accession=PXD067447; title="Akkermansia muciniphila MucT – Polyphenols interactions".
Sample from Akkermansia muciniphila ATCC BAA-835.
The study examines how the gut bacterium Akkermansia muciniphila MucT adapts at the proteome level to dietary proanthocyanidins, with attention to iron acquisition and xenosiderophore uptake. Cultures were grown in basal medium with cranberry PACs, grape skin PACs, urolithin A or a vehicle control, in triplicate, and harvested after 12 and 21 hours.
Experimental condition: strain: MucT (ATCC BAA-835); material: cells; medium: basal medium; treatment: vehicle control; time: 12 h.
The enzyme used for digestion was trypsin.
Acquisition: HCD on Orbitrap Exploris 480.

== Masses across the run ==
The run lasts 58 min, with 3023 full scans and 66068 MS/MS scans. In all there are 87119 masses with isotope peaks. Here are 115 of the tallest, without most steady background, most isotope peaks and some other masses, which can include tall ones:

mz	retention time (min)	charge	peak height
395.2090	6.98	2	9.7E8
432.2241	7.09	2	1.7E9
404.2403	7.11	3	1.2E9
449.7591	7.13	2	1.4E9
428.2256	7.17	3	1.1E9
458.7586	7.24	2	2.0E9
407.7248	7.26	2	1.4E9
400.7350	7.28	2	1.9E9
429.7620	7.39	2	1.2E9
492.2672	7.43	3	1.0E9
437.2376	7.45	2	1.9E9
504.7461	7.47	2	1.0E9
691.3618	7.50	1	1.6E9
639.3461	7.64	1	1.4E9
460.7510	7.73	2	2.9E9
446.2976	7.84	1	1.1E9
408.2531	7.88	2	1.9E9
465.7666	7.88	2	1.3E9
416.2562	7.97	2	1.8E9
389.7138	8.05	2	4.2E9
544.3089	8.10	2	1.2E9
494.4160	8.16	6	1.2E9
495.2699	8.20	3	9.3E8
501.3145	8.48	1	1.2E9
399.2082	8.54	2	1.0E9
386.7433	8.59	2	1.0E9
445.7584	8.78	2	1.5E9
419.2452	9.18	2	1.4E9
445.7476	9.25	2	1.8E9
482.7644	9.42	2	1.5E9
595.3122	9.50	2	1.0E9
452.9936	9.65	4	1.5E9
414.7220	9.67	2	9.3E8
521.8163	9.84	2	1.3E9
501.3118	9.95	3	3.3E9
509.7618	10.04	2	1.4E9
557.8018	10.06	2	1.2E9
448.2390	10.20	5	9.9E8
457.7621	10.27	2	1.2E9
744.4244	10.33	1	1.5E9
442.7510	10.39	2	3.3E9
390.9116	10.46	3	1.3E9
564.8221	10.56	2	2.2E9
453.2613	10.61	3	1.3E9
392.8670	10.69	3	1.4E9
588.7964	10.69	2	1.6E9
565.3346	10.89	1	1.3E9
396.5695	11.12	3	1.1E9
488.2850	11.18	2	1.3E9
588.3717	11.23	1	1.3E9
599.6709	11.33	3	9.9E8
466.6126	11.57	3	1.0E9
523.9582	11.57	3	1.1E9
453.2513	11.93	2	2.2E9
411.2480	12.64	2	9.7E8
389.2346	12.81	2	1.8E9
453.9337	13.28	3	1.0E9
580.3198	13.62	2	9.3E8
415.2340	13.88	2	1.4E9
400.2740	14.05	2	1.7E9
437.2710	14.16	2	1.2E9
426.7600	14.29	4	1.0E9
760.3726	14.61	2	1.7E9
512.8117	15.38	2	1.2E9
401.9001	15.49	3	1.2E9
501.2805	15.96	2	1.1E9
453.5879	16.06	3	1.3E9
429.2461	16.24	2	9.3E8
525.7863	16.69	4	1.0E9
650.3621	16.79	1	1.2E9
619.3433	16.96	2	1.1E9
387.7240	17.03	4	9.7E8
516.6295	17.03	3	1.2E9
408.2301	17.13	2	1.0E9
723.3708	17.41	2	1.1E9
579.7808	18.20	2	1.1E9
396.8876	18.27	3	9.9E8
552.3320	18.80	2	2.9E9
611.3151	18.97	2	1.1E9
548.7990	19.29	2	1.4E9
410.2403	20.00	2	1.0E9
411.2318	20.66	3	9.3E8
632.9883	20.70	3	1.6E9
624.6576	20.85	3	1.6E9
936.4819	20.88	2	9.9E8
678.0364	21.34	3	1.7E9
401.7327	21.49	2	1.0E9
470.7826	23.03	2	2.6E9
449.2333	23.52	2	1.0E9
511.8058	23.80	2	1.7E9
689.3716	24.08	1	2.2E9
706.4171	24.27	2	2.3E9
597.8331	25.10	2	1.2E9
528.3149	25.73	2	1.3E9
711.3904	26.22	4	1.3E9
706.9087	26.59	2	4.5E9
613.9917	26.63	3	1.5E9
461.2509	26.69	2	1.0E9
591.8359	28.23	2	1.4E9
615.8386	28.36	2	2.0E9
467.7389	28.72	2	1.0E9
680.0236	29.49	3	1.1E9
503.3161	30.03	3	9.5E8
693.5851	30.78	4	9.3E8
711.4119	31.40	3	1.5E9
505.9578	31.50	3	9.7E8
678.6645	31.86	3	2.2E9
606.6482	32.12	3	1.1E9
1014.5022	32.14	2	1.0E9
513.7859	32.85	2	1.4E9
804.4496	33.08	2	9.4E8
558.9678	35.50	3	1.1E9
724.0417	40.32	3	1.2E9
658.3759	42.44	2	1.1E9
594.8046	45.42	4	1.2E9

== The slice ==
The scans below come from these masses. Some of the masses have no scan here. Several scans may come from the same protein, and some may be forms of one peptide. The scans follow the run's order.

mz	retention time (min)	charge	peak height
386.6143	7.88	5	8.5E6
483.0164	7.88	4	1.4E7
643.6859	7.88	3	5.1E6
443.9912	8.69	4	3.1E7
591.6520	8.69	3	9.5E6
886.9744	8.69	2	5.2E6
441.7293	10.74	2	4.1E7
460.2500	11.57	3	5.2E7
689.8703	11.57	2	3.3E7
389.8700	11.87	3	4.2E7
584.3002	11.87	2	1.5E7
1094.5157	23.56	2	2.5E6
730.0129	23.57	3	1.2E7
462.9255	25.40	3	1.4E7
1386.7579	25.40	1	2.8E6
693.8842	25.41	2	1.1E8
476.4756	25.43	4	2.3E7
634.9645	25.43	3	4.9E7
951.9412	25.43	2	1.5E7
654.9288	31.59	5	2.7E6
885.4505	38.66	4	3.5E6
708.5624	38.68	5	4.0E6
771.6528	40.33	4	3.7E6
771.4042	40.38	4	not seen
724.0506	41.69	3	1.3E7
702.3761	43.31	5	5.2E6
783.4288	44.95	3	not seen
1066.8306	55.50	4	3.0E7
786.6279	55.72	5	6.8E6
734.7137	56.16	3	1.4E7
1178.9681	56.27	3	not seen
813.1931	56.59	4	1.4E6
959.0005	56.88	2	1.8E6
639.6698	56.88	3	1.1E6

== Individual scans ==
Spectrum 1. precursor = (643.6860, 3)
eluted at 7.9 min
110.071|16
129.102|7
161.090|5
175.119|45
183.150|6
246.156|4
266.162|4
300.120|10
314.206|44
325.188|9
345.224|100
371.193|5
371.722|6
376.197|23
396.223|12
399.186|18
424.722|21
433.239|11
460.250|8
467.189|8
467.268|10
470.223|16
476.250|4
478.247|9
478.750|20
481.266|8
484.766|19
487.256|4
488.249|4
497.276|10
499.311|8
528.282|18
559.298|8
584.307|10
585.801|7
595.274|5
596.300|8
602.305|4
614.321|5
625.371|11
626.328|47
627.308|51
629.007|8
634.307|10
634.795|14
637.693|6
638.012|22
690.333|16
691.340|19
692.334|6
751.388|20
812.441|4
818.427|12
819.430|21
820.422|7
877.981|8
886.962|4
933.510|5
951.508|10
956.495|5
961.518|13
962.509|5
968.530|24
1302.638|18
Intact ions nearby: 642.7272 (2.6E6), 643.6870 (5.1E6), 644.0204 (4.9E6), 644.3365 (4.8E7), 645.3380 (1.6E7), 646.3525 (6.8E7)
Top hit: THREVQPIPEDKPARR
Confidence in the match: highly likely, 90%
Next best: nothing close
From: RNA helicase (Amuc_0452, B2UNH8)
Peak identities:
immonium H 110.07
y1 175.12
y5++ 314.21
internal VQP 325.19
y6++ 371.72
b6++ 376.20
b7++ 424.72
internal PEDK 470.22
y8-NH3++ 476.25
b8++ 481.27
y8++ 484.77
y4 499.31
b10-NH3++ 585.80
precursor-NH3+++ 638.01
b6 751.39
b15++ 877.98
y8-NH3 951.51
b8 961.52
y8 968.53
b11 1302.64
Likely interfering peptide: DDVHKMAQANR (2+, m/z 642.81): b4 467.19, y5 559.30, y6 690.33, y7 818.43

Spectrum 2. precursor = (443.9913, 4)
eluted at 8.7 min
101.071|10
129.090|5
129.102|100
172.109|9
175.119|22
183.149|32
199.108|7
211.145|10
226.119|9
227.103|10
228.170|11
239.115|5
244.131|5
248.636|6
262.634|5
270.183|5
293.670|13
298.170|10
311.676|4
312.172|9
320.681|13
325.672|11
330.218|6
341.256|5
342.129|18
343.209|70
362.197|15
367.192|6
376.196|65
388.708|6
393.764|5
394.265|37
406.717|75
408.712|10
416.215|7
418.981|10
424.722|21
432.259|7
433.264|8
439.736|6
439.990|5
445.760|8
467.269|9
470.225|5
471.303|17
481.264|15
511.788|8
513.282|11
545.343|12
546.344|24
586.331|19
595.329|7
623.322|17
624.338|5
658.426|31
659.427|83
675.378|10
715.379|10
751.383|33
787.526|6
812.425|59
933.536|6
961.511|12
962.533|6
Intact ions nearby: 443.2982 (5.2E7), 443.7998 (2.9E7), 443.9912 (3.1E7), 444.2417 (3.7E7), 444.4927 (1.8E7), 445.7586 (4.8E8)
Compared with scan 1, the neutral mass is about 156.10 Da lighter. Recurring here: scan 1's b6, b6++, b7++, b8, b8++ and y1. Shifted by that mass, divided by the ion's charge: that scan's y4 to 343.21 (y3 here), y6++ to 293.67 (y5++ here), y8 to 812.43 (y7 here), y8++ to 406.72 (y7++ here).
Top hit: THREVQPIPEDKPAR
Confidence in the match: almost certain, 99%
Next best: nothing close
From: RNA helicase (Amuc_0452, B2UNH8)
Peak identities:
immonium Q 101.07
y3++ 172.11
y1 175.12
internal PI-CO 183.15
internal PE-CO 199.11
internal PI 211.15
internal QP 226.12
internal PE 227.10
b2 239.12
internal DK 244.13
b4++ 262.63
y5++ 293.67
b5++ 312.17
internal PED 342.13
y3 343.21
b6-H2O++ 367.19
b6++ 376.20
y7++ 406.72
b7-NH3++ 416.22
b7++ 424.72
precursor-NH3++++ 439.74
precursor-NH3++++ iso1 439.99
internal PEDK 470.23
y4 471.30
b8++ 481.26
y9++ 511.79
internal REVQ 513.28
y5 586.33
a5 595.33
b5 623.32
y6 715.38
b6 751.38
y7 812.43
b8 961.51
Likely interfering peptide: VKLLKER (2+, m/z 443.30): b2 228.17, b3 341.26, y3 432.26, y4 545.34, y5 658.43

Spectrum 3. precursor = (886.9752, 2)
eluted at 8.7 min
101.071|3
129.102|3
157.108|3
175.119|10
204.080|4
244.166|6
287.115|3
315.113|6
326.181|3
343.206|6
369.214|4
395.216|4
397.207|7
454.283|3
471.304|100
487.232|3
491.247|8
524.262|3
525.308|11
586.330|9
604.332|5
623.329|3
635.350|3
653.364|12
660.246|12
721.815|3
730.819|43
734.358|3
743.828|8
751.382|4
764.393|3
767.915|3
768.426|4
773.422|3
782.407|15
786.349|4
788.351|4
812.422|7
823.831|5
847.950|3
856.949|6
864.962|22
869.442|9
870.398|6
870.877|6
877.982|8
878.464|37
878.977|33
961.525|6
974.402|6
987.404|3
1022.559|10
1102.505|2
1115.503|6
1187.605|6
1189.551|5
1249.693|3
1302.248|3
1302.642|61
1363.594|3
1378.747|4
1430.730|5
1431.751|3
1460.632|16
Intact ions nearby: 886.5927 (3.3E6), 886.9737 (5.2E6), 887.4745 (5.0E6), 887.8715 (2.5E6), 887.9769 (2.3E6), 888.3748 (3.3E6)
The same neutral mass as scan 2, in a different charge state and at about the same time. Recurring here: scan 2's b5, b6, b8, y1, y3, y4, y5 and y7.
Top hit: THREVQPIPEDKPAR
Confidence in the match: almost certain, 99%
Next best: nothing close
From: RNA helicase (Amuc_0452, B2UNH8)
Peak identities:
immonium Q 101.07
y1-H2O 157.11
y1 175.12
y3-NH3 326.18
y3 343.21
b3 395.22
y4-NH3 454.28
y4 471.30
b4 524.26
y5 586.33
b5 623.33
b6-NH3 734.36
b6 751.38
b13++ 764.39
y13++ 767.92
y7 812.42
precursor-H2O++ 877.98
precursor-NH3++ 878.46
b8 961.53
y9 1022.56
b10 1187.61
y11 1249.69
b11 1302.64
y12 1378.75
b12 1430.73

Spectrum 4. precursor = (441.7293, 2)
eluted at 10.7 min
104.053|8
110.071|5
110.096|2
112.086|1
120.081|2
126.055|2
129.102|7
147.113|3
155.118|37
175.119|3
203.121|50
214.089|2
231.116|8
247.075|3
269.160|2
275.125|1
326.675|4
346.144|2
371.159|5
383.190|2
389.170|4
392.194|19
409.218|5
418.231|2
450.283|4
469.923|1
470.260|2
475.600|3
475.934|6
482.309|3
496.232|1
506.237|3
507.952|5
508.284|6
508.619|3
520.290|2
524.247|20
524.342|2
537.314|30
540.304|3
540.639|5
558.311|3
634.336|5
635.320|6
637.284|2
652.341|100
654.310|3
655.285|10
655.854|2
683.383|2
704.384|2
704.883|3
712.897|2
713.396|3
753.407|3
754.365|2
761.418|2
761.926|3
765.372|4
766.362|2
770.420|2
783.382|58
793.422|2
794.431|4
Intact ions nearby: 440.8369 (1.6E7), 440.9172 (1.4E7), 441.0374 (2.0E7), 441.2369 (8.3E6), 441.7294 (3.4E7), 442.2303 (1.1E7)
Top hit: VMDSFRK
Confidence in the match: almost certain, 99%
Next best: nothing close
From: RNA helicase (Amuc_0452, B2UNH8)
Peak identities:
immonium M 104.05
immonium R-NH3 112.09
immonium F 120.08
y1-H2O 129.10
y1 147.11
a2 203.12
b2 231.12
internal MD 247.08
y4++ 269.16
y5++ 326.68
b3 346.14
y6-H2O++ 383.19
y6++ 392.19
y3 450.28
internal DSFR 506.24
y4-NH3 520.29
y4 537.31
y5-H2O 634.34
y5-NH3 635.32
y5 652.34
y6-H2O 765.37
y6-NH3 766.36
y6 783.38

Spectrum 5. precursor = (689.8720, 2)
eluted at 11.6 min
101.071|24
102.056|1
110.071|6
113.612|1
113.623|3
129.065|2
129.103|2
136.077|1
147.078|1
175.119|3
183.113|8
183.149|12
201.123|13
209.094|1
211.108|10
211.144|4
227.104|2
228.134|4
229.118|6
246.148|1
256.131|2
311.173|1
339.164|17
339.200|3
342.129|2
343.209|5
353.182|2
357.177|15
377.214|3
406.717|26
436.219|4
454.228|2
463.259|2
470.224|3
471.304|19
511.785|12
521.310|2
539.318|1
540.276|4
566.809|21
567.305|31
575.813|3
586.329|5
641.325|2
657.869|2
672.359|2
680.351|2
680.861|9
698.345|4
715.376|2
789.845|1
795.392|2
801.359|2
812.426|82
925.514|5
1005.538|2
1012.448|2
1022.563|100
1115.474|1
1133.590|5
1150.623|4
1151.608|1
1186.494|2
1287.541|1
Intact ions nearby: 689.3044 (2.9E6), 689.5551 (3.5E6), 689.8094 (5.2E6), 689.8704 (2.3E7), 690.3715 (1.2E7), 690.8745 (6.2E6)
Compared with scan 3, this peptide measures about 394.21 Da lighter. Shared peaks include that scan's y1, y3, y4, y5, y7 and y9. Shifted by that mass: that scan's b5 to 229.12 (b2 here), b6 to 357.18 (b3 here).
Top hit: EVQPIPEDKPAR
Confidence in the match: almost certain, 99%
Next best: nothing close
From: RNA helicase (Amuc_0452, B2UNH8)
Peak identities:
immonium Q 101.07
a1 102.06
y1 175.12
internal PI-CO 183.15
a2 201.12
internal PE-H2O 209.09
b2-H2O 211.11
internal PI 211.14
internal PE 227.10
internal VQ 228.13
b2 229.12
b3-H2O 339.16
internal QPI 339.20
internal PED 342.13
y3 343.21
b3 357.18
y7++ 406.72
b4-H2O 436.22
b4 454.23
y8++ 463.26
internal PEDK 470.22
y4 471.30
y9++ 511.79
y10-H2O++ 566.81
y10++ 575.81
y5 586.33
precursor-H2O++ 680.86
y6-NH3 698.35
y6 715.38
y7-NH3 795.39
y7 812.43
y8 925.51
y9-NH3 1005.54
y9 1022.56
b10 1133.59
y10 1150.62
Likely interfering peptide: LRKCQNCGSSTPGHTACPNCGTYTTR (4+, m/z 689.81): y3 377.21, y4 540.28, y5 641.33, y7 801.36, y9 1012.45, y11 1186.49, y12 1287.54

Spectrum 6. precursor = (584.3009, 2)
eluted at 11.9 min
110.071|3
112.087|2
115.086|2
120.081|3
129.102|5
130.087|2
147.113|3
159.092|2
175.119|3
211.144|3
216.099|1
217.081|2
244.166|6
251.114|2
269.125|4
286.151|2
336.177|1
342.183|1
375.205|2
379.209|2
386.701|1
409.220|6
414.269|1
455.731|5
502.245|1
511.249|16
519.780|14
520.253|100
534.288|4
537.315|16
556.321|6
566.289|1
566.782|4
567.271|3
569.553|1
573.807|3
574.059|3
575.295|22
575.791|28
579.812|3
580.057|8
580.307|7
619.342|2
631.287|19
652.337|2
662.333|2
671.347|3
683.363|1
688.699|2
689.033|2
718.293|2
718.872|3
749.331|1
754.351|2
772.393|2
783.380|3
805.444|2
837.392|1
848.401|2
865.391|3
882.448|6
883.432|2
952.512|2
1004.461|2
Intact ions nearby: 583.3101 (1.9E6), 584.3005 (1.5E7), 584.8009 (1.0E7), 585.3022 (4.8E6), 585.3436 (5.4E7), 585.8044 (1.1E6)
Compared with scan 4, this peptide measures about 285.14 Da heavier. Shared peaks include that scan's y1, y4, y5 and y6. Shifted by that mass: scan 4's b3 to 631.29 (b5 here).
Top hit: ERVMDSFRK
Confidence in the match: almost certain, 99%
Next best: nothing close
From: RNA helicase (Amuc_0452, B2UNH8)
Peak identities:
immonium R-NH3 112.09
immonium F 120.08
y1-H2O 129.10
y1-NH3 130.09
y1 147.11
b2-NH3 269.13
b2 286.15
b8-H2O++ 502.25
b8++ 511.25
y8++ 519.78
y4 537.32
precursor-H2O++ 575.30
precursor-NH3++ 575.79
b5 631.29
y5 652.34
y6 783.38
a7 837.39
b7 865.39
y7 882.45
b8-NH3 1004.46

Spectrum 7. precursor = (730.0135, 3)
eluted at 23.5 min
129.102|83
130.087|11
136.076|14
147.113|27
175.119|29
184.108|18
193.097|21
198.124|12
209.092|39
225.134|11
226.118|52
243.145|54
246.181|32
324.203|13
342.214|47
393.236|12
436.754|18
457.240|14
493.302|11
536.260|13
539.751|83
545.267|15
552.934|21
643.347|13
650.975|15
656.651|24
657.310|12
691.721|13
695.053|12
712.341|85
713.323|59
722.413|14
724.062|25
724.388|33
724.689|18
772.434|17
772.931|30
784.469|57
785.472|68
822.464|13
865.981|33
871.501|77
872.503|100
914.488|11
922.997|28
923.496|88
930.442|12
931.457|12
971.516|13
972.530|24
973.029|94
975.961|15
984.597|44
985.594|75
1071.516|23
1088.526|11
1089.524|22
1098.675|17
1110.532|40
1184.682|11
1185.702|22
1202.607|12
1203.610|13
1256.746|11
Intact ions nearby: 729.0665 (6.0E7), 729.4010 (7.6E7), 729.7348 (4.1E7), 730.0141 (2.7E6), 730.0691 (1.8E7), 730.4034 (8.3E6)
Top hit: GYPVDRLHGDMPQMMRER
Confidence in the match: about even, 60%
Next best: anything else, about even, 40%
From: RNA helicase (Amuc_0452, B2UNH8), if the peptide is right
Peak identities:
immonium Y 136.08
y1 175.12
a2 193.10
y8++ 539.75
y16+++ 656.65
y7-NH3 930.44
y16-NH3++ 975.96
b10 1110.53
Likely interfering peptide: NKVDSVTGEASIISPGRVEVK (3+, m/z 729.07): y1 147.11, b2 243.15, y2 246.18, b3 342.21, b4 457.24, y7 784.47, y8 871.50, b11 1088.53

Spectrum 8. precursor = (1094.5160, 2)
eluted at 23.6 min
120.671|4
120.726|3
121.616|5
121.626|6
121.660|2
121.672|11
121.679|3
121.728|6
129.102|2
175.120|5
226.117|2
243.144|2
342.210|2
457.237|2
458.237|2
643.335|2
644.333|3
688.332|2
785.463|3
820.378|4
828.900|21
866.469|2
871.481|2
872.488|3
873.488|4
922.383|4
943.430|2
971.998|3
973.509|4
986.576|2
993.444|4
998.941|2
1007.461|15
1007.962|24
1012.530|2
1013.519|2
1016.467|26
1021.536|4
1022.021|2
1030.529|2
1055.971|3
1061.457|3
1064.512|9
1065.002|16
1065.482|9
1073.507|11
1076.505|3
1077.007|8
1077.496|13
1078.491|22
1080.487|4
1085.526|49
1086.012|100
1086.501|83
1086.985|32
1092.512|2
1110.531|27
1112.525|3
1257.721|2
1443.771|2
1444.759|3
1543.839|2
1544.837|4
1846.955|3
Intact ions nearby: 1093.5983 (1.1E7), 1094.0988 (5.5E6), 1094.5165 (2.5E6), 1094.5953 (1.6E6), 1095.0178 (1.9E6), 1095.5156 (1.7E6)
Top hit: GYPVDRLHGDMPQMMRER
Confidence in the match: about even, 60%
Next best: anything else, about even, 40%
From: RNA helicase (Amuc_0452, B2UNH8), if the peptide is right
Peak identities:
y1 175.12
internal PQ 226.12
b6 688.33
y13-NH3++ 820.38
y13++ 828.90
b17-NH3++ 998.94
b17++ 1007.46
b17++ iso1 1007.96
y8-NH3 1061.46
y8 1078.49
precursor-H2O++ 1085.53
precursor-NH3++ 1086.01
b10-H2O 1092.51
b10 1110.53

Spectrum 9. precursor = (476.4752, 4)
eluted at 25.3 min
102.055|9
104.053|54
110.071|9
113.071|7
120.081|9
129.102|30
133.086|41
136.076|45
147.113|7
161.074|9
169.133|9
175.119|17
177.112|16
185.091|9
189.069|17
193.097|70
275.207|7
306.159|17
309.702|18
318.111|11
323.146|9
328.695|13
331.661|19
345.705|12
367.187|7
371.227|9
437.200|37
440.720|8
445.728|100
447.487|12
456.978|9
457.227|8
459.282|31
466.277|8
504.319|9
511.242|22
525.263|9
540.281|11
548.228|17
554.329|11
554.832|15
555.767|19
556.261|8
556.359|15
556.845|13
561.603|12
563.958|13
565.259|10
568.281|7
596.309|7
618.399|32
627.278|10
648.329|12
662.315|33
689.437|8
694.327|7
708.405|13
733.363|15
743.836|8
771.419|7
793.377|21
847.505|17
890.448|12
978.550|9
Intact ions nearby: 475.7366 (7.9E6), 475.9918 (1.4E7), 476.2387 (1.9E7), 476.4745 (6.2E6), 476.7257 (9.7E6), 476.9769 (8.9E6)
Top hit: GYPVDRLHGDMPQMMR
Confidence in the match: almost certain, 99%
Next best: nothing close
From: RNA helicase (Amuc_0452, B2UNH8)
Peak identities:
immonium M 104.05
immonium H 110.07
immonium Y 136.08
y1 175.12
a2 193.10
y2 306.16
y5-NH3++ 323.15
y5++ 331.66
y3 437.20
y4-NH3 548.23
b10++ 555.77
y14+++ 561.60
y4 565.26
y5 662.32
y12++ 743.84
y13++ 793.38
Likely interfering peptide: MGMEMGTAPFVKK (3+, m/z 476.24): y1 147.11, b2 189.07, y2 275.21, y5 618.40, y6 689.44, y8 847.51, y9 978.55

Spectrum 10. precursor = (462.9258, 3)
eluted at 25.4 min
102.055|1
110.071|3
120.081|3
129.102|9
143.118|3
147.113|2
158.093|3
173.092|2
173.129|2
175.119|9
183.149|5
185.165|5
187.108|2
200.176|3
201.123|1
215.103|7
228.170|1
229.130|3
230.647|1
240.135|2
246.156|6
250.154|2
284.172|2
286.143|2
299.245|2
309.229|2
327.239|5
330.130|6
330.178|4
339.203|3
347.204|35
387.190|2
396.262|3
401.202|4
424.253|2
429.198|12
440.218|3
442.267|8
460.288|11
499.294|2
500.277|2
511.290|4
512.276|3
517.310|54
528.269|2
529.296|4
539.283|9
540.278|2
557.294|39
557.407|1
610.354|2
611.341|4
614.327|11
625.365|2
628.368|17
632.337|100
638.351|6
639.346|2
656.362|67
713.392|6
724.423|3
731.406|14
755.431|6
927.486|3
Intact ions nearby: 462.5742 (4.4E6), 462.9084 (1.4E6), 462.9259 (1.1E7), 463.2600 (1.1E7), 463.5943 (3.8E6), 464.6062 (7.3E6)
Top hit: KVVDDVVDGLTAR
Confidence in the match: almost certain, 99%
Next best: nothing close
From: RNA helicase (Amuc_0452, B2UNH8)
Peak identities:
y1-NH3 158.09
internal TA 173.09
y1 175.12
internal VD-CO 187.11
a2 200.18
internal VD 215.10
b2 228.17
y2-NH3 229.13
y4++ 230.65
y2 246.16
y5-H2O++ 250.15
internal DGL 286.14
a3 299.25
b3-H2O 309.23
b3 327.24
internal VDD 330.13
y3-NH3 330.18
y3 347.20
internal DGLT 387.19
b4-H2O 424.25
internal VVDD 429.20
b4 442.27
y4 460.29
y5-H2O 499.29
b10-NH3++ 512.28
y5 517.31
a5 529.30
b5-H2O 539.28
b5 557.29
y6-H2O 614.33
a6 628.37
y6 632.34
b6-H2O 638.35
b6 656.36
y7-H2O 713.39
y7 731.41
b7 755.43
b9 927.49

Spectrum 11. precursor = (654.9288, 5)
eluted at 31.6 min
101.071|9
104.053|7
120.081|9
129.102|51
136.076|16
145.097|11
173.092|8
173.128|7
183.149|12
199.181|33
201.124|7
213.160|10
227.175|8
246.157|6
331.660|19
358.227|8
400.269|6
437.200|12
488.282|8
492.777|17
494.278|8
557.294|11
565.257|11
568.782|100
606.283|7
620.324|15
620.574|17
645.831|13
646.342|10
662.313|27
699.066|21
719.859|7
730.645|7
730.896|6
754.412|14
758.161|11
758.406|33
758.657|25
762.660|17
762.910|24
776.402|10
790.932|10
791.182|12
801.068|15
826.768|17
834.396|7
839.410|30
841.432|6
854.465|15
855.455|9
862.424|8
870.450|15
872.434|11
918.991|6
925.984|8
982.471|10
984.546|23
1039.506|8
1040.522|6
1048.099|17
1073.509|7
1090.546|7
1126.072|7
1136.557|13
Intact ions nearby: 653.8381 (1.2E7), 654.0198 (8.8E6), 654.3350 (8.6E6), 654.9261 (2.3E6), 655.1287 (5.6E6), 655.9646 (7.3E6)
Compared with scan 9, the neutral mass is about 1367.74 Da heavier. Shared peaks include that scan's y3, y4, y5 and y5++.
Top hit: KVVDDVVDGLTARGYPVDRLHGDMPQMMR
Confidence in the match: highly likely, 90%
Next best: nothing close
From: RNA helicase (Amuc_0452, B2UNH8)
Peak identities:
immonium Q 101.07
immonium M 104.05
immonium Y 136.08
y5++ 331.66
y3 437.20
b5 557.29
y4 565.26
y5 662.31
y21+++ 801.07
b23+++ 826.77
y22+++ 839.41
b8 870.45
y23+++ 872.43

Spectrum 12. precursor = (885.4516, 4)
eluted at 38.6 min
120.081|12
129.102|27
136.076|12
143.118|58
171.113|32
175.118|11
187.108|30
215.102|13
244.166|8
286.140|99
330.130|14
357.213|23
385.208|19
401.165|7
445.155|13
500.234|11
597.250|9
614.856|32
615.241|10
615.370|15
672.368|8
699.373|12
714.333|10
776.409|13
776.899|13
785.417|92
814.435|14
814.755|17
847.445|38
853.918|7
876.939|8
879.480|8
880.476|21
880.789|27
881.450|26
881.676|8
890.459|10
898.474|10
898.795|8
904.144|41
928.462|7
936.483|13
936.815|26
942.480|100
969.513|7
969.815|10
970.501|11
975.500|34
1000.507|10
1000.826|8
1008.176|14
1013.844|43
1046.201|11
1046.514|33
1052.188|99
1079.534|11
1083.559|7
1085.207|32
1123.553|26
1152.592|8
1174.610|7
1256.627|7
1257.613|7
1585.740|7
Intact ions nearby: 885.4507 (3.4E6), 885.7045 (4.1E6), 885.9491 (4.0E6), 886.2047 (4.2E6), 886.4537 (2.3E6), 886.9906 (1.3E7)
Top hit: GLDVDDVDAVVNFELPRDPEDYVHRIGRTAR
Confidence in the match: almost certain, 99%
Next best: nothing close
From: RNA helicase (Amuc_0452, B2UNH8)
Peak identities:
immonium F 120.08
immonium Y 136.08
a2 143.12
b2 171.11
y1 175.12
internal DV-CO 187.11
internal DV 215.10
b3 286.14
internal DVD 330.13
a4 357.21
b4 385.21
internal DVDA 401.17
internal DVDD 445.16
b5 500.23
b6-H2O 597.25
y10++ 614.86
y11++ 672.37
b7 714.33
y19+++ 776.41
y13-NH3++ 776.90
y13++ 785.42
y20+++ 814.44
y21+++ 847.45
y22+++ 880.48
y23+++ 904.14
y24+++ 942.48
y16++ 969.51
y25+++ 975.50
y26+++ 1013.84
y27+++ 1052.19
y28+++ 1085.21
y29+++ 1123.55

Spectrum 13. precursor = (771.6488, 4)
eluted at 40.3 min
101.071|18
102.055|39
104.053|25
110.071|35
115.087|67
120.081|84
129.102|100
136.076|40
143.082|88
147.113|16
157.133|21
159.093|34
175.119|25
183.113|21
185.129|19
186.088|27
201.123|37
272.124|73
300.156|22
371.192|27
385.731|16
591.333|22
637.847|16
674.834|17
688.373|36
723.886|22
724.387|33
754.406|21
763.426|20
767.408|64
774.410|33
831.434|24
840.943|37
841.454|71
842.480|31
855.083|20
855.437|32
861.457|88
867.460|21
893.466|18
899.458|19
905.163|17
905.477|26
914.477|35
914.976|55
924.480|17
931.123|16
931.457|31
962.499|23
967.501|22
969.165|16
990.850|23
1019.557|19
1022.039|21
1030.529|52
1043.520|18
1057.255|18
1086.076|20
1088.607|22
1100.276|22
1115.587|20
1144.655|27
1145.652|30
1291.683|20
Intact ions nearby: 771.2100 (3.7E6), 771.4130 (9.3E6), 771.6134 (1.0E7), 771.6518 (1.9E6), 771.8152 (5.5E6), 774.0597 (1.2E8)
Top hit: IADAMPEGKQTLFFSATMSPEISRLVSR selected as M+1
Confidence in the match: more likely than not, 75%
Next best: IADAMPEGKQ[+0.9840]TLFFSATMSPEISRLVSR, less likely, 15%
The extra dalton could be deamidation or an isotope peak.
From: RNA helicase (Amuc_0452, B2UNH8)
Peak identities for the first candidate:
immonium Q 101.07
immonium E 102.06
immonium M 104.05
immonium F 120.08
a2 157.13
y1 175.12
b2 185.13
b3 300.16
b4 371.19
y11++ 637.85
y12++ 688.37
y13++ 723.89
y13++ iso1 724.39
y14++ 767.41
y15++ 840.94
y16-H2O++ 905.48
y16++ 914.48
y16++ iso1 914.98
y17-NH3++ 962.50

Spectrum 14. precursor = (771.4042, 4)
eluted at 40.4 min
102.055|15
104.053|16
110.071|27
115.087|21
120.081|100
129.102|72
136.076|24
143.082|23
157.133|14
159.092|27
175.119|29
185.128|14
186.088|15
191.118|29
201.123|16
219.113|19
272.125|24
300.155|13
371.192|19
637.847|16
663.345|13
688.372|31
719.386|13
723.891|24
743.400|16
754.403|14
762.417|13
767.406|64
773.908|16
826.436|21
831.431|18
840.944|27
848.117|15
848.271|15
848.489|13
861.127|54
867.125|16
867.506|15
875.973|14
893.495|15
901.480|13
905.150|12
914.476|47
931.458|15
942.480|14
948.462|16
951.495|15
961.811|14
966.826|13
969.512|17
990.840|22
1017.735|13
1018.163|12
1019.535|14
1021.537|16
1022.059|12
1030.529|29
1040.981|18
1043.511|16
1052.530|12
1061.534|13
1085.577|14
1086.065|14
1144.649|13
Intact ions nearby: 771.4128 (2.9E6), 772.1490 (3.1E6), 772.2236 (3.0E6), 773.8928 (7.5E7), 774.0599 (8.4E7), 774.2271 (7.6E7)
Top hit: IADAMPEGKQTLFFSATMSPEISRLVSR
Confidence in the match: highly likely, 90%
Next best: nothing close
From: RNA helicase (Amuc_0452, B2UNH8)
Peak identities:
immonium E 102.06
immonium M 104.05
immonium F 120.08
a2 157.13
y1 175.12
b2 185.13
b3 300.16
b4 371.19
y11++ 637.85
y12++ 688.37
y13++ 723.89
y14++ 767.41
y15++ 840.94
y23+++ 861.13
y16++ 914.48
y26+++ 966.83
y18++ 1021.54
y19++ 1085.58

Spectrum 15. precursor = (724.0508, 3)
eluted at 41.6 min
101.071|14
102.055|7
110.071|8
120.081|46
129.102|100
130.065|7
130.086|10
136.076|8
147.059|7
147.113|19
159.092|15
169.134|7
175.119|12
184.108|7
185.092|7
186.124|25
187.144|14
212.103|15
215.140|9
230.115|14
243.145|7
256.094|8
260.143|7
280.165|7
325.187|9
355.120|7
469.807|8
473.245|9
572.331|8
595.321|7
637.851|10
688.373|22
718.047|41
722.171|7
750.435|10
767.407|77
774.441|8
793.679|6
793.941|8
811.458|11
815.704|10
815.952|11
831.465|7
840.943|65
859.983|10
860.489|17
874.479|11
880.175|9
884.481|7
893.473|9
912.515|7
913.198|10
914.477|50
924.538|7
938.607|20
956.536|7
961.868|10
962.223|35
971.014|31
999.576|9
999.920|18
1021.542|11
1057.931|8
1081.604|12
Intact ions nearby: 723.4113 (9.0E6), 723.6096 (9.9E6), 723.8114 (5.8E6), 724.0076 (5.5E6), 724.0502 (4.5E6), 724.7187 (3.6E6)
Relative to scan 14, the neutral mass is about 912.46 Da lighter. Shared peaks include scan 14's y1, y11++, y12++, y14++, y15++, y16++ and y18++.
Top hit: QTLFFSATMSPEISRLVSR
Confidence in the match: almost certain, 99%
Next best: nothing close
From: RNA helicase (Amuc_0452, B2UNH8)
Peak identities:
a1 101.07
immonium E 102.06
immonium F 120.08
y1 175.12
internal SP 185.09
internal TL-CO 187.14
b2-H2O 212.10
internal TL 215.14
b2 230.12
b3-H2O 325.19
b4-NH3 473.25
y10++ 572.33
y11++ 637.85
y12++ 688.37
precursor-H2O+++ 718.05
y14++ 767.41
y15++ 840.94
y16++ 914.48
y17++ 971.01
y18++ 1021.54

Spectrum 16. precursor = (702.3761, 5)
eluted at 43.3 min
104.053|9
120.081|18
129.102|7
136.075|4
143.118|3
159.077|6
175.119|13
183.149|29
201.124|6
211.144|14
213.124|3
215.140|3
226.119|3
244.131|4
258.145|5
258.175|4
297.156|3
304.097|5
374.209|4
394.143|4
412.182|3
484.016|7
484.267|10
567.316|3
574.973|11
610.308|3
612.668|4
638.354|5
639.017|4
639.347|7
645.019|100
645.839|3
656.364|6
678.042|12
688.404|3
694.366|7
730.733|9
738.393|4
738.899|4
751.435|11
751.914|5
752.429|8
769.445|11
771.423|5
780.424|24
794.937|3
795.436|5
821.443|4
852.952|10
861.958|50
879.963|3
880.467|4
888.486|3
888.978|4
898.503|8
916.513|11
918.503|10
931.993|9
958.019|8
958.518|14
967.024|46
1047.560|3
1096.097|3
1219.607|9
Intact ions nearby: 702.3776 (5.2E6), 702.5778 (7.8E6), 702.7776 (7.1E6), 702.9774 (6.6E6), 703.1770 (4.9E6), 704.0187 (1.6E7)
Top hit: EVDKLALFMDGVSAVPIYGGSSFRPQLDALRR
Confidence in the match: highly likely, 90%
Next best: nothing close
From: RNA helicase (Amuc_0452, B2UNH8)
Peak identities:
immonium M 104.05
immonium F 120.08
immonium Y 136.08
internal SA 159.08
y1 175.12
internal PI-CO 183.15
a2 201.12
internal PI 211.14
internal PQ 226.12
internal DK 244.13
internal VSA 258.15
y4++ 258.18
internal MDG 304.10
internal PIY 374.21
internal FMD 394.14
b5-H2O 567.32
y15+++ 574.97
b11++ 610.31
y16+++ 612.67
b6-H2O 638.35
y17+++ 645.02
b6 656.36
y18+++ 678.04
y20+++ 730.73
b7-H2O 751.44
y13++ 751.91
b7 769.45
y14-H2O++ 771.42
y14++ 780.42
y15-H2O++ 852.95
y15++ 861.96
b8-H2O 898.50
b8 916.51
y16++ 918.50
y17-H2O++ 958.02
y17-NH3++ 958.52
y17++ 967.02
b9 1047.56
b11 1219.61

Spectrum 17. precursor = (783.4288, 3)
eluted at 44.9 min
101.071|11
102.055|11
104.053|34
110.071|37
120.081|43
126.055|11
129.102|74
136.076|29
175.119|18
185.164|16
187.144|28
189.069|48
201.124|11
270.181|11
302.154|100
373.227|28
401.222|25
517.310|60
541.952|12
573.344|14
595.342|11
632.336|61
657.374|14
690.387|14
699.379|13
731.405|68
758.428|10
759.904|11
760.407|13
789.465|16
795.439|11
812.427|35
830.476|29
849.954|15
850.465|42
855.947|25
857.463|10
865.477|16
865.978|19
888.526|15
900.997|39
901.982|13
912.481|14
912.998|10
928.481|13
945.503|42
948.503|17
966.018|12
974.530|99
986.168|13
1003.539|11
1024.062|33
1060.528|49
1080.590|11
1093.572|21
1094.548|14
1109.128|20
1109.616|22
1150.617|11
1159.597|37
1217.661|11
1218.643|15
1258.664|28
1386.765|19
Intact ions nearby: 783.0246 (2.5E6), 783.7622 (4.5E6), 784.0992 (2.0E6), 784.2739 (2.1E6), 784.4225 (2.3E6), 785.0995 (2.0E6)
Relative to scan 10, the neutral mass is about 961.51 Da heavier. Recurring here: that scan's y1, y5, y6 and y7.
Top hit: MGLVFANTKKVVDDVVDGLTAR
Confidence in the match: almost certain, 99%
Next best: nothing close
From: RNA helicase (Amuc_0452, B2UNH8)
Peak identities:
immonium M 104.05
immonium F 120.08
y1 175.12
b2 189.07
internal GLV 270.18
b3 302.15
a4 373.23
b4 401.22
y5 517.31
b11++ 595.34
y6 632.34
y7 731.41
b14++ 759.90
b14++ iso1 760.41
y8 830.48
b16-NH3++ 850.47
y16++ 865.48
y16++ iso1 865.98
y17++ 901.00
y9-NH3 928.48
y9 945.50
y18-NH3++ 966.02
y18++ 974.53
y19++ 1024.06
y10 1060.53
y11 1159.60
y12 1258.66
y13 1386.77

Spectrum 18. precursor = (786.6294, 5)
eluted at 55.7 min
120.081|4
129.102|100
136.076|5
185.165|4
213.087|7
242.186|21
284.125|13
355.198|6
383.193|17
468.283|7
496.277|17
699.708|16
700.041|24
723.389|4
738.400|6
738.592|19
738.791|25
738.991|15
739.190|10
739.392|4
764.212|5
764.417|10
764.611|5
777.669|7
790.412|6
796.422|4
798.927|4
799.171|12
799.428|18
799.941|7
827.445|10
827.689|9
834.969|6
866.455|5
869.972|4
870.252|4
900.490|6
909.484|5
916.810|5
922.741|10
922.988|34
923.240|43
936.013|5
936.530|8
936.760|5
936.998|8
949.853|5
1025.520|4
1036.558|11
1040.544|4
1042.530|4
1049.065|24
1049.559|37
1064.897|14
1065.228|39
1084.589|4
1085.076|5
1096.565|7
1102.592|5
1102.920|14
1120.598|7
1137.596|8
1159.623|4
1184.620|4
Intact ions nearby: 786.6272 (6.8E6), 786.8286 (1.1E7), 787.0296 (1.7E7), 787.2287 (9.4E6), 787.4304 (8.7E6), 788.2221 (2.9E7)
Top hit: LKPDAVLPEELKEVEAAPEAMAAALFDLLRERTHR
Confidence in the match: highly likely, 90%
Next best: nothing close
From: RNA helicase (Amuc_0452, B2UNH8)
Peak identities:
immonium F 120.08
b2 242.19
y18+++ 699.71
y18+++ iso1 700.04
y19+++ 723.39
y14++ 834.97
y15++ 900.49
y16++ 936.01
y18-NH3++ 1040.54
y18++ 1049.07
y18++ iso1 1049.56
y28+++ 1064.90
y28+++ iso1 1065.23
y19++ 1084.59
y29+++ 1102.59
y29+++ iso1 1102.92
y21++ 1184.62

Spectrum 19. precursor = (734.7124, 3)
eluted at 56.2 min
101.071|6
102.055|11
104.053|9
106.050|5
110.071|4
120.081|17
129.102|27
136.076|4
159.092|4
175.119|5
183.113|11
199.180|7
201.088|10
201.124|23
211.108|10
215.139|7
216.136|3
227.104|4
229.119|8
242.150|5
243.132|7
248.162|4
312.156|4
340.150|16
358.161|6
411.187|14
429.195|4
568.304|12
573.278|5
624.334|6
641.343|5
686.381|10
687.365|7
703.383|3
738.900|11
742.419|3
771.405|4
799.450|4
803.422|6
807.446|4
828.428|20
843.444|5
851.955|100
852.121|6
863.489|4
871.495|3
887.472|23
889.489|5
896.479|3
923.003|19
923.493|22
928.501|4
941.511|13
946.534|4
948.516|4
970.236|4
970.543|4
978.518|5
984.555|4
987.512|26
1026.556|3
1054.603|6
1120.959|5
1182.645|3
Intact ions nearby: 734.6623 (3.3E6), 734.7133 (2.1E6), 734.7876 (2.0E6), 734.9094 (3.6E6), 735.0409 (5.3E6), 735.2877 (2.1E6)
Top hit: EVEAAPEAMAAALFDLLRER
Confidence in the match: highly likely, 90%
Next best: nothing close
From: RNA helicase (Amuc_0452, B2UNH8)
Peak identities:
a1 102.06
immonium M 104.05
immonium F 120.08
y1 175.12
internal EA 201.09
a2 201.12
b2-H2O 211.11
internal PE 227.10
b2 229.12
b3-H2O 340.15
b3 358.16
b4-H2O 411.19
b4 429.20
y12++ 703.38
y13++ 738.90
y14++ 803.42
y15-NH3++ 843.44
y15++ 851.96
y16++ 887.47
y17++ 923.00
y7 948.52
y18-H2O++ 978.52
y18++ 987.51

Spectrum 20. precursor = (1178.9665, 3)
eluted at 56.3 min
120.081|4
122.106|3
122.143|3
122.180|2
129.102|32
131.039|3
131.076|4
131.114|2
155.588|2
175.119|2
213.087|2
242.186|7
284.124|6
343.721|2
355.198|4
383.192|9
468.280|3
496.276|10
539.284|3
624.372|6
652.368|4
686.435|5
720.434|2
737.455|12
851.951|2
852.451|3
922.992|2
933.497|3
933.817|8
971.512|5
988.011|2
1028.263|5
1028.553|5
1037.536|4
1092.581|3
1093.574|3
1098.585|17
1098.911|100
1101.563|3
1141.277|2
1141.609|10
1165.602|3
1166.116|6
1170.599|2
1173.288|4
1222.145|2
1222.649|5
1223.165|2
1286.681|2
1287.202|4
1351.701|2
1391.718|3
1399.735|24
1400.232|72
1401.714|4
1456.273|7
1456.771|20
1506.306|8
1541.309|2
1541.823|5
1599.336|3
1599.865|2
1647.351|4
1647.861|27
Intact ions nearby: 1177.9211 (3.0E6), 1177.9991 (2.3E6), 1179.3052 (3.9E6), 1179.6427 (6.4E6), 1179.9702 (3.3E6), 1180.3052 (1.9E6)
Relative to scan 19, the neutral mass is about 1332.76 Da heavier. Recurring here: that scan's y1, y15++ and y17++.
Top hit: LKPDAVLPEELKEVEAAPEAMAAALFDLLRER
Confidence in the match: highly likely, 90%
Next best: nothing close
From: RNA helicase (Amuc_0452, B2UNH8)
Peak identities:
immonium F 120.08
y1 175.12
b2 242.19
y5++ 343.72
b6 624.37
y5 686.44
b7-NH3 720.43
b7 737.46
y15++ 851.95
y15++ iso1 852.45
y17++ 922.99
b10 1092.58
y20++ 1101.56
y31+++ 1141.28
y21++ 1165.60
precursor-NH3+++ 1173.29
y22++ 1222.15
y22++ iso1 1222.65
y23++ 1286.68
y25++ 1399.74
y25++ iso1 1400.23
y26++ 1456.27
y26++ iso1 1456.77
y28++ 1541.31
y28++ iso1 1541.82
y30++ 1647.35

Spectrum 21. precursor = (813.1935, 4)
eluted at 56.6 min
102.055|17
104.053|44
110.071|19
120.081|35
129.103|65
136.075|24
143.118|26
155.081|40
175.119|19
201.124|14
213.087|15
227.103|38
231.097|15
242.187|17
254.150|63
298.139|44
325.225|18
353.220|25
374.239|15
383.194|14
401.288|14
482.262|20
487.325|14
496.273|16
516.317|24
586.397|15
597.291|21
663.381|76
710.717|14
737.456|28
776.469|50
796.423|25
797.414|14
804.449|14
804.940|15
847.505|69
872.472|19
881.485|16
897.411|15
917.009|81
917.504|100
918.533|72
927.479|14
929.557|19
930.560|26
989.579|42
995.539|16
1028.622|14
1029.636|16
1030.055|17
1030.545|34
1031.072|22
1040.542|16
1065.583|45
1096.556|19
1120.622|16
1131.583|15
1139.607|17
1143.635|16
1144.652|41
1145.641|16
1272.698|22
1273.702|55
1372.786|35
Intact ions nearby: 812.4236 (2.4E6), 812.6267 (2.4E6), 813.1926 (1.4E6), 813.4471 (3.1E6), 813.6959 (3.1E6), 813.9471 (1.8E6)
Compared with scan 20, the neutral mass is about 285.13 Da lighter. Recurring here: that scan's b2, b7 and y1.
Top hit: LKPDAVLPEELKEVEAAPEAMAAALFDLLR
Confidence in the match: highly likely, 90%
Next best: nothing close
From: RNA helicase (Amuc_0452, B2UNH8)
Peak identities:
immonium E 102.06
immonium M 104.05
immonium F 120.08
y1 175.12
internal PD 213.09
internal PE 227.10
b2 242.19
b5-H2O++ 254.15
internal APE 298.14
internal PDAV 383.19
y3 401.29
y4 516.32
y5 663.38
b20+++ 710.72
b7 737.46
y6 776.47
y7 847.51
b16++ 881.49
b17++ 917.01
b17++ iso1 917.50
y9 989.58
b19++ 1030.06
y10 1120.62

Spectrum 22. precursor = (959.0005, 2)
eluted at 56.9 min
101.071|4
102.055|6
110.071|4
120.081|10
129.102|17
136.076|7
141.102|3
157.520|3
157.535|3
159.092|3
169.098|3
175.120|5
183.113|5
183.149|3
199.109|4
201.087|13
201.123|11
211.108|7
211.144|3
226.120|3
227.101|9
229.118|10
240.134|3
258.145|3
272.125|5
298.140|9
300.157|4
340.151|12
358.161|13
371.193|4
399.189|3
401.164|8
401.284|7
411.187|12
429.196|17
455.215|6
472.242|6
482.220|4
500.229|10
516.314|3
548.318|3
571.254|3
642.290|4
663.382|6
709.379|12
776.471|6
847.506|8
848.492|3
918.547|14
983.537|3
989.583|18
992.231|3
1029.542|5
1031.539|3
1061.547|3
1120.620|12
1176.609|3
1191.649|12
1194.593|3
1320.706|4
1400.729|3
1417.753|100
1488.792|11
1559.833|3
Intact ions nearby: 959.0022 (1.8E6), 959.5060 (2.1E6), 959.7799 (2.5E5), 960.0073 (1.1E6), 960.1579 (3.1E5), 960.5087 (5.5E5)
Against scan 19, the neutral mass is about 285.13 Da lighter. The peaks in common include scan 19's b2, b3, b4 and y1. Moved by the same mass, divided by the ion's charge: scan 19's y7 to 663.38 (y5 here), y15++ to 709.38 (y13++ here).
Top hit: EVEAAPEAMAAALFDLLR
Confidence in the match: highly likely, 90%
Next best: nothing close
From: RNA helicase (Amuc_0452, B2UNH8)
Peak identities:
a1 102.06
immonium F 120.08
internal AP-CO 141.10
internal AP 169.10
y1 175.12
internal PE-CO 199.11
internal EA 201.09
a2 201.12
b2-H2O 211.11
internal PE 227.10
b2 229.12
internal AAP 240.13
internal EAA 272.13
internal APE 298.14
internal VEA 300.16
b3-H2O 340.15
b3 358.16
internal VEAA 371.19
y3 401.28
b4-H2O 411.19
b4 429.20
a5 472.24
b5-H2O 482.22
b5 500.23
y4 516.31
internal PEAMAA 571.25
y5 663.38
y13++ 709.38
y6 776.47
y7 847.51
y8 918.55
y9 989.58
y10 1120.62
y11 1191.65
y12 1320.71
y13-NH3 1400.73
y13 1417.75
y14 1488.79
y15 1559.83

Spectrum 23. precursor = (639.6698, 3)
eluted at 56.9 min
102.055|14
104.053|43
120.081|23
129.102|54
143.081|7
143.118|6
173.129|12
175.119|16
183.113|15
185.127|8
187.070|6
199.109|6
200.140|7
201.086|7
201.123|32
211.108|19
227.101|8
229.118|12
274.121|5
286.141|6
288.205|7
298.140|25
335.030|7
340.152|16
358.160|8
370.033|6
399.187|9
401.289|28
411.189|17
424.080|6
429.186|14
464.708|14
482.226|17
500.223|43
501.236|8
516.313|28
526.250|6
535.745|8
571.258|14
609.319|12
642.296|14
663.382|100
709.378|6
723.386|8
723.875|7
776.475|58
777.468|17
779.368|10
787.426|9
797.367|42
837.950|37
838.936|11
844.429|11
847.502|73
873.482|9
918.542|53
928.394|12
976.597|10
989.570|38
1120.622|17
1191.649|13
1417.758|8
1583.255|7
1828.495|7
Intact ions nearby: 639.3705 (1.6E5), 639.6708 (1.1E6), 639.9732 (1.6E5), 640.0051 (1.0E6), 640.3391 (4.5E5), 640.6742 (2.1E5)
The same neutral mass as scan 22, at another charge and at about the same time. The peaks in common include that scan's y6, y7, y8, y9, y10, y11, y13 and y13++.
Top hit: EVEAAPEAMAAALFDLLR
Confidence in the match: highly likely, 90%
Next best: nothing close
From: RNA helicase (Amuc_0452, B2UNH8)
Peak identities:
a1 102.06
immonium M 104.05
immonium F 120.08
internal AA 143.08
y1 175.12
internal AL 185.13
internal PE-CO 199.11
internal EA 201.09
a2 201.12
b2-H2O 211.11
internal PE 227.10
b2 229.12
internal AMA 274.12
y2 288.21
internal APE 298.14
b3-H2O 340.15
b3 358.16
y3 401.29
b4-H2O 411.19
b5-H2O 482.23
y4 516.31
internal PEAMAA 571.26
y5 663.38
y13++ 709.38
y6 776.48
b8-H2O 779.37
b8 797.37
y7 847.50
y8 918.54
b9 928.39
y9 989.57
y10 1120.62
y11 1191.65
y13 1417.76

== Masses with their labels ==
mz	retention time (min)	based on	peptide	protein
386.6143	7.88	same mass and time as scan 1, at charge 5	THREVQPIPEDKPARR	RNA helicase (B2UNH8)
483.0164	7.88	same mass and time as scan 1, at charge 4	THREVQPIPEDKPARR	RNA helicase (B2UNH8)
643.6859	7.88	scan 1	THREVQPIPEDKPARR	RNA helicase (B2UNH8)
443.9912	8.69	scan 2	THREVQPIPEDKPAR	RNA helicase (B2UNH8)
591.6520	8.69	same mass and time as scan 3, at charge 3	THREVQPIPEDKPAR	RNA helicase (B2UNH8)
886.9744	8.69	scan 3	THREVQPIPEDKPAR	RNA helicase (B2UNH8)
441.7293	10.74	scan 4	VMDSFRK	RNA helicase (B2UNH8)
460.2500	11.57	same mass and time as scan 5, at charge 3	EVQPIPEDKPAR	RNA helicase (B2UNH8)
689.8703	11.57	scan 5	EVQPIPEDKPAR	RNA helicase (B2UNH8)
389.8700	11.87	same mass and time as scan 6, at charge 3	ERVMDSFRK	RNA helicase (B2UNH8)
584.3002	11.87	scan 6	ERVMDSFRK	RNA helicase (B2UNH8)
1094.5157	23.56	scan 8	GYPVDRLHGDMPQMMRER (uncertain)	RNA helicase (B2UNH8), if the peptide is right
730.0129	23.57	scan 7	GYPVDRLHGDMPQMMRER (uncertain)	RNA helicase (B2UNH8), if the peptide is right
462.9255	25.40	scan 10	KVVDDVVDGLTAR	RNA helicase (B2UNH8)
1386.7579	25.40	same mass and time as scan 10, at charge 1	KVVDDVVDGLTAR	RNA helicase (B2UNH8)
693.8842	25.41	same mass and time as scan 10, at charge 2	KVVDDVVDGLTAR	RNA helicase (B2UNH8)
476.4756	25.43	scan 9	GYPVDRLHGDMPQMMR	RNA helicase (B2UNH8)
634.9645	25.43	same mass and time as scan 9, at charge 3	GYPVDRLHGDMPQMMR	RNA helicase (B2UNH8)
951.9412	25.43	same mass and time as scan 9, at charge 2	GYPVDRLHGDMPQMMR	RNA helicase (B2UNH8)
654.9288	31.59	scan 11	KVVDDVVDGLTARGYPVDRLHGDMPQMMR	RNA helicase (B2UNH8)
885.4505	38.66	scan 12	GLDVDDVDAVVNFELPRDPEDYVHRIGRTAR	RNA helicase (B2UNH8)
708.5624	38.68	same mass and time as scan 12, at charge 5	GLDVDDVDAVVNFELPRDPEDYVHRIGRTAR	RNA helicase (B2UNH8)
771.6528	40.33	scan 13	IADAMPEGKQTLFFSATMSPEISRLVSR selected as M+1 (uncertain)	RNA helicase (B2UNH8)
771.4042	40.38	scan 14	IADAMPEGKQTLFFSATMSPEISRLVSR	RNA helicase (B2UNH8)
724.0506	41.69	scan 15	QTLFFSATMSPEISRLVSR	RNA helicase (B2UNH8)
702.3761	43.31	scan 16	EVDKLALFMDGVSAVPIYGGSSFRPQLDALRR	RNA helicase (B2UNH8)
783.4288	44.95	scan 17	MGLVFANTKKVVDDVVDGLTAR	RNA helicase (B2UNH8)
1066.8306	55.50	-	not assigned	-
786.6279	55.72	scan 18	LKPDAVLPEELKEVEAAPEAMAAALFDLLRERTHR	RNA helicase (B2UNH8)
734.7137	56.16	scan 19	EVEAAPEAMAAALFDLLRER	RNA helicase (B2UNH8)
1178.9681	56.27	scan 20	LKPDAVLPEELKEVEAAPEAMAAALFDLLRER	RNA helicase (B2UNH8)
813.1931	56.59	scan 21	LKPDAVLPEELKEVEAAPEAMAAALFDLLR	RNA helicase (B2UNH8)
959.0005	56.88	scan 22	EVEAAPEAMAAALFDLLR	RNA helicase (B2UNH8)
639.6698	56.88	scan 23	EVEAAPEAMAAALFDLLR	RNA helicase (B2UNH8)

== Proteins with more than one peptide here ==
- Scans 1, 2, 3, 4, 5, 6, 9, 10, 11, 12, 13, 14, 15, 16, 17, 18, 19, 20, 21, 22 and 23: 18 peptides of RNA helicase (Amuc_0452, B2UNH8). These scans cover residues 92-123, 172-199, 246-292, 307-337 and 394-441 of its 604 residues. Scans 7 and 8 may belong here too.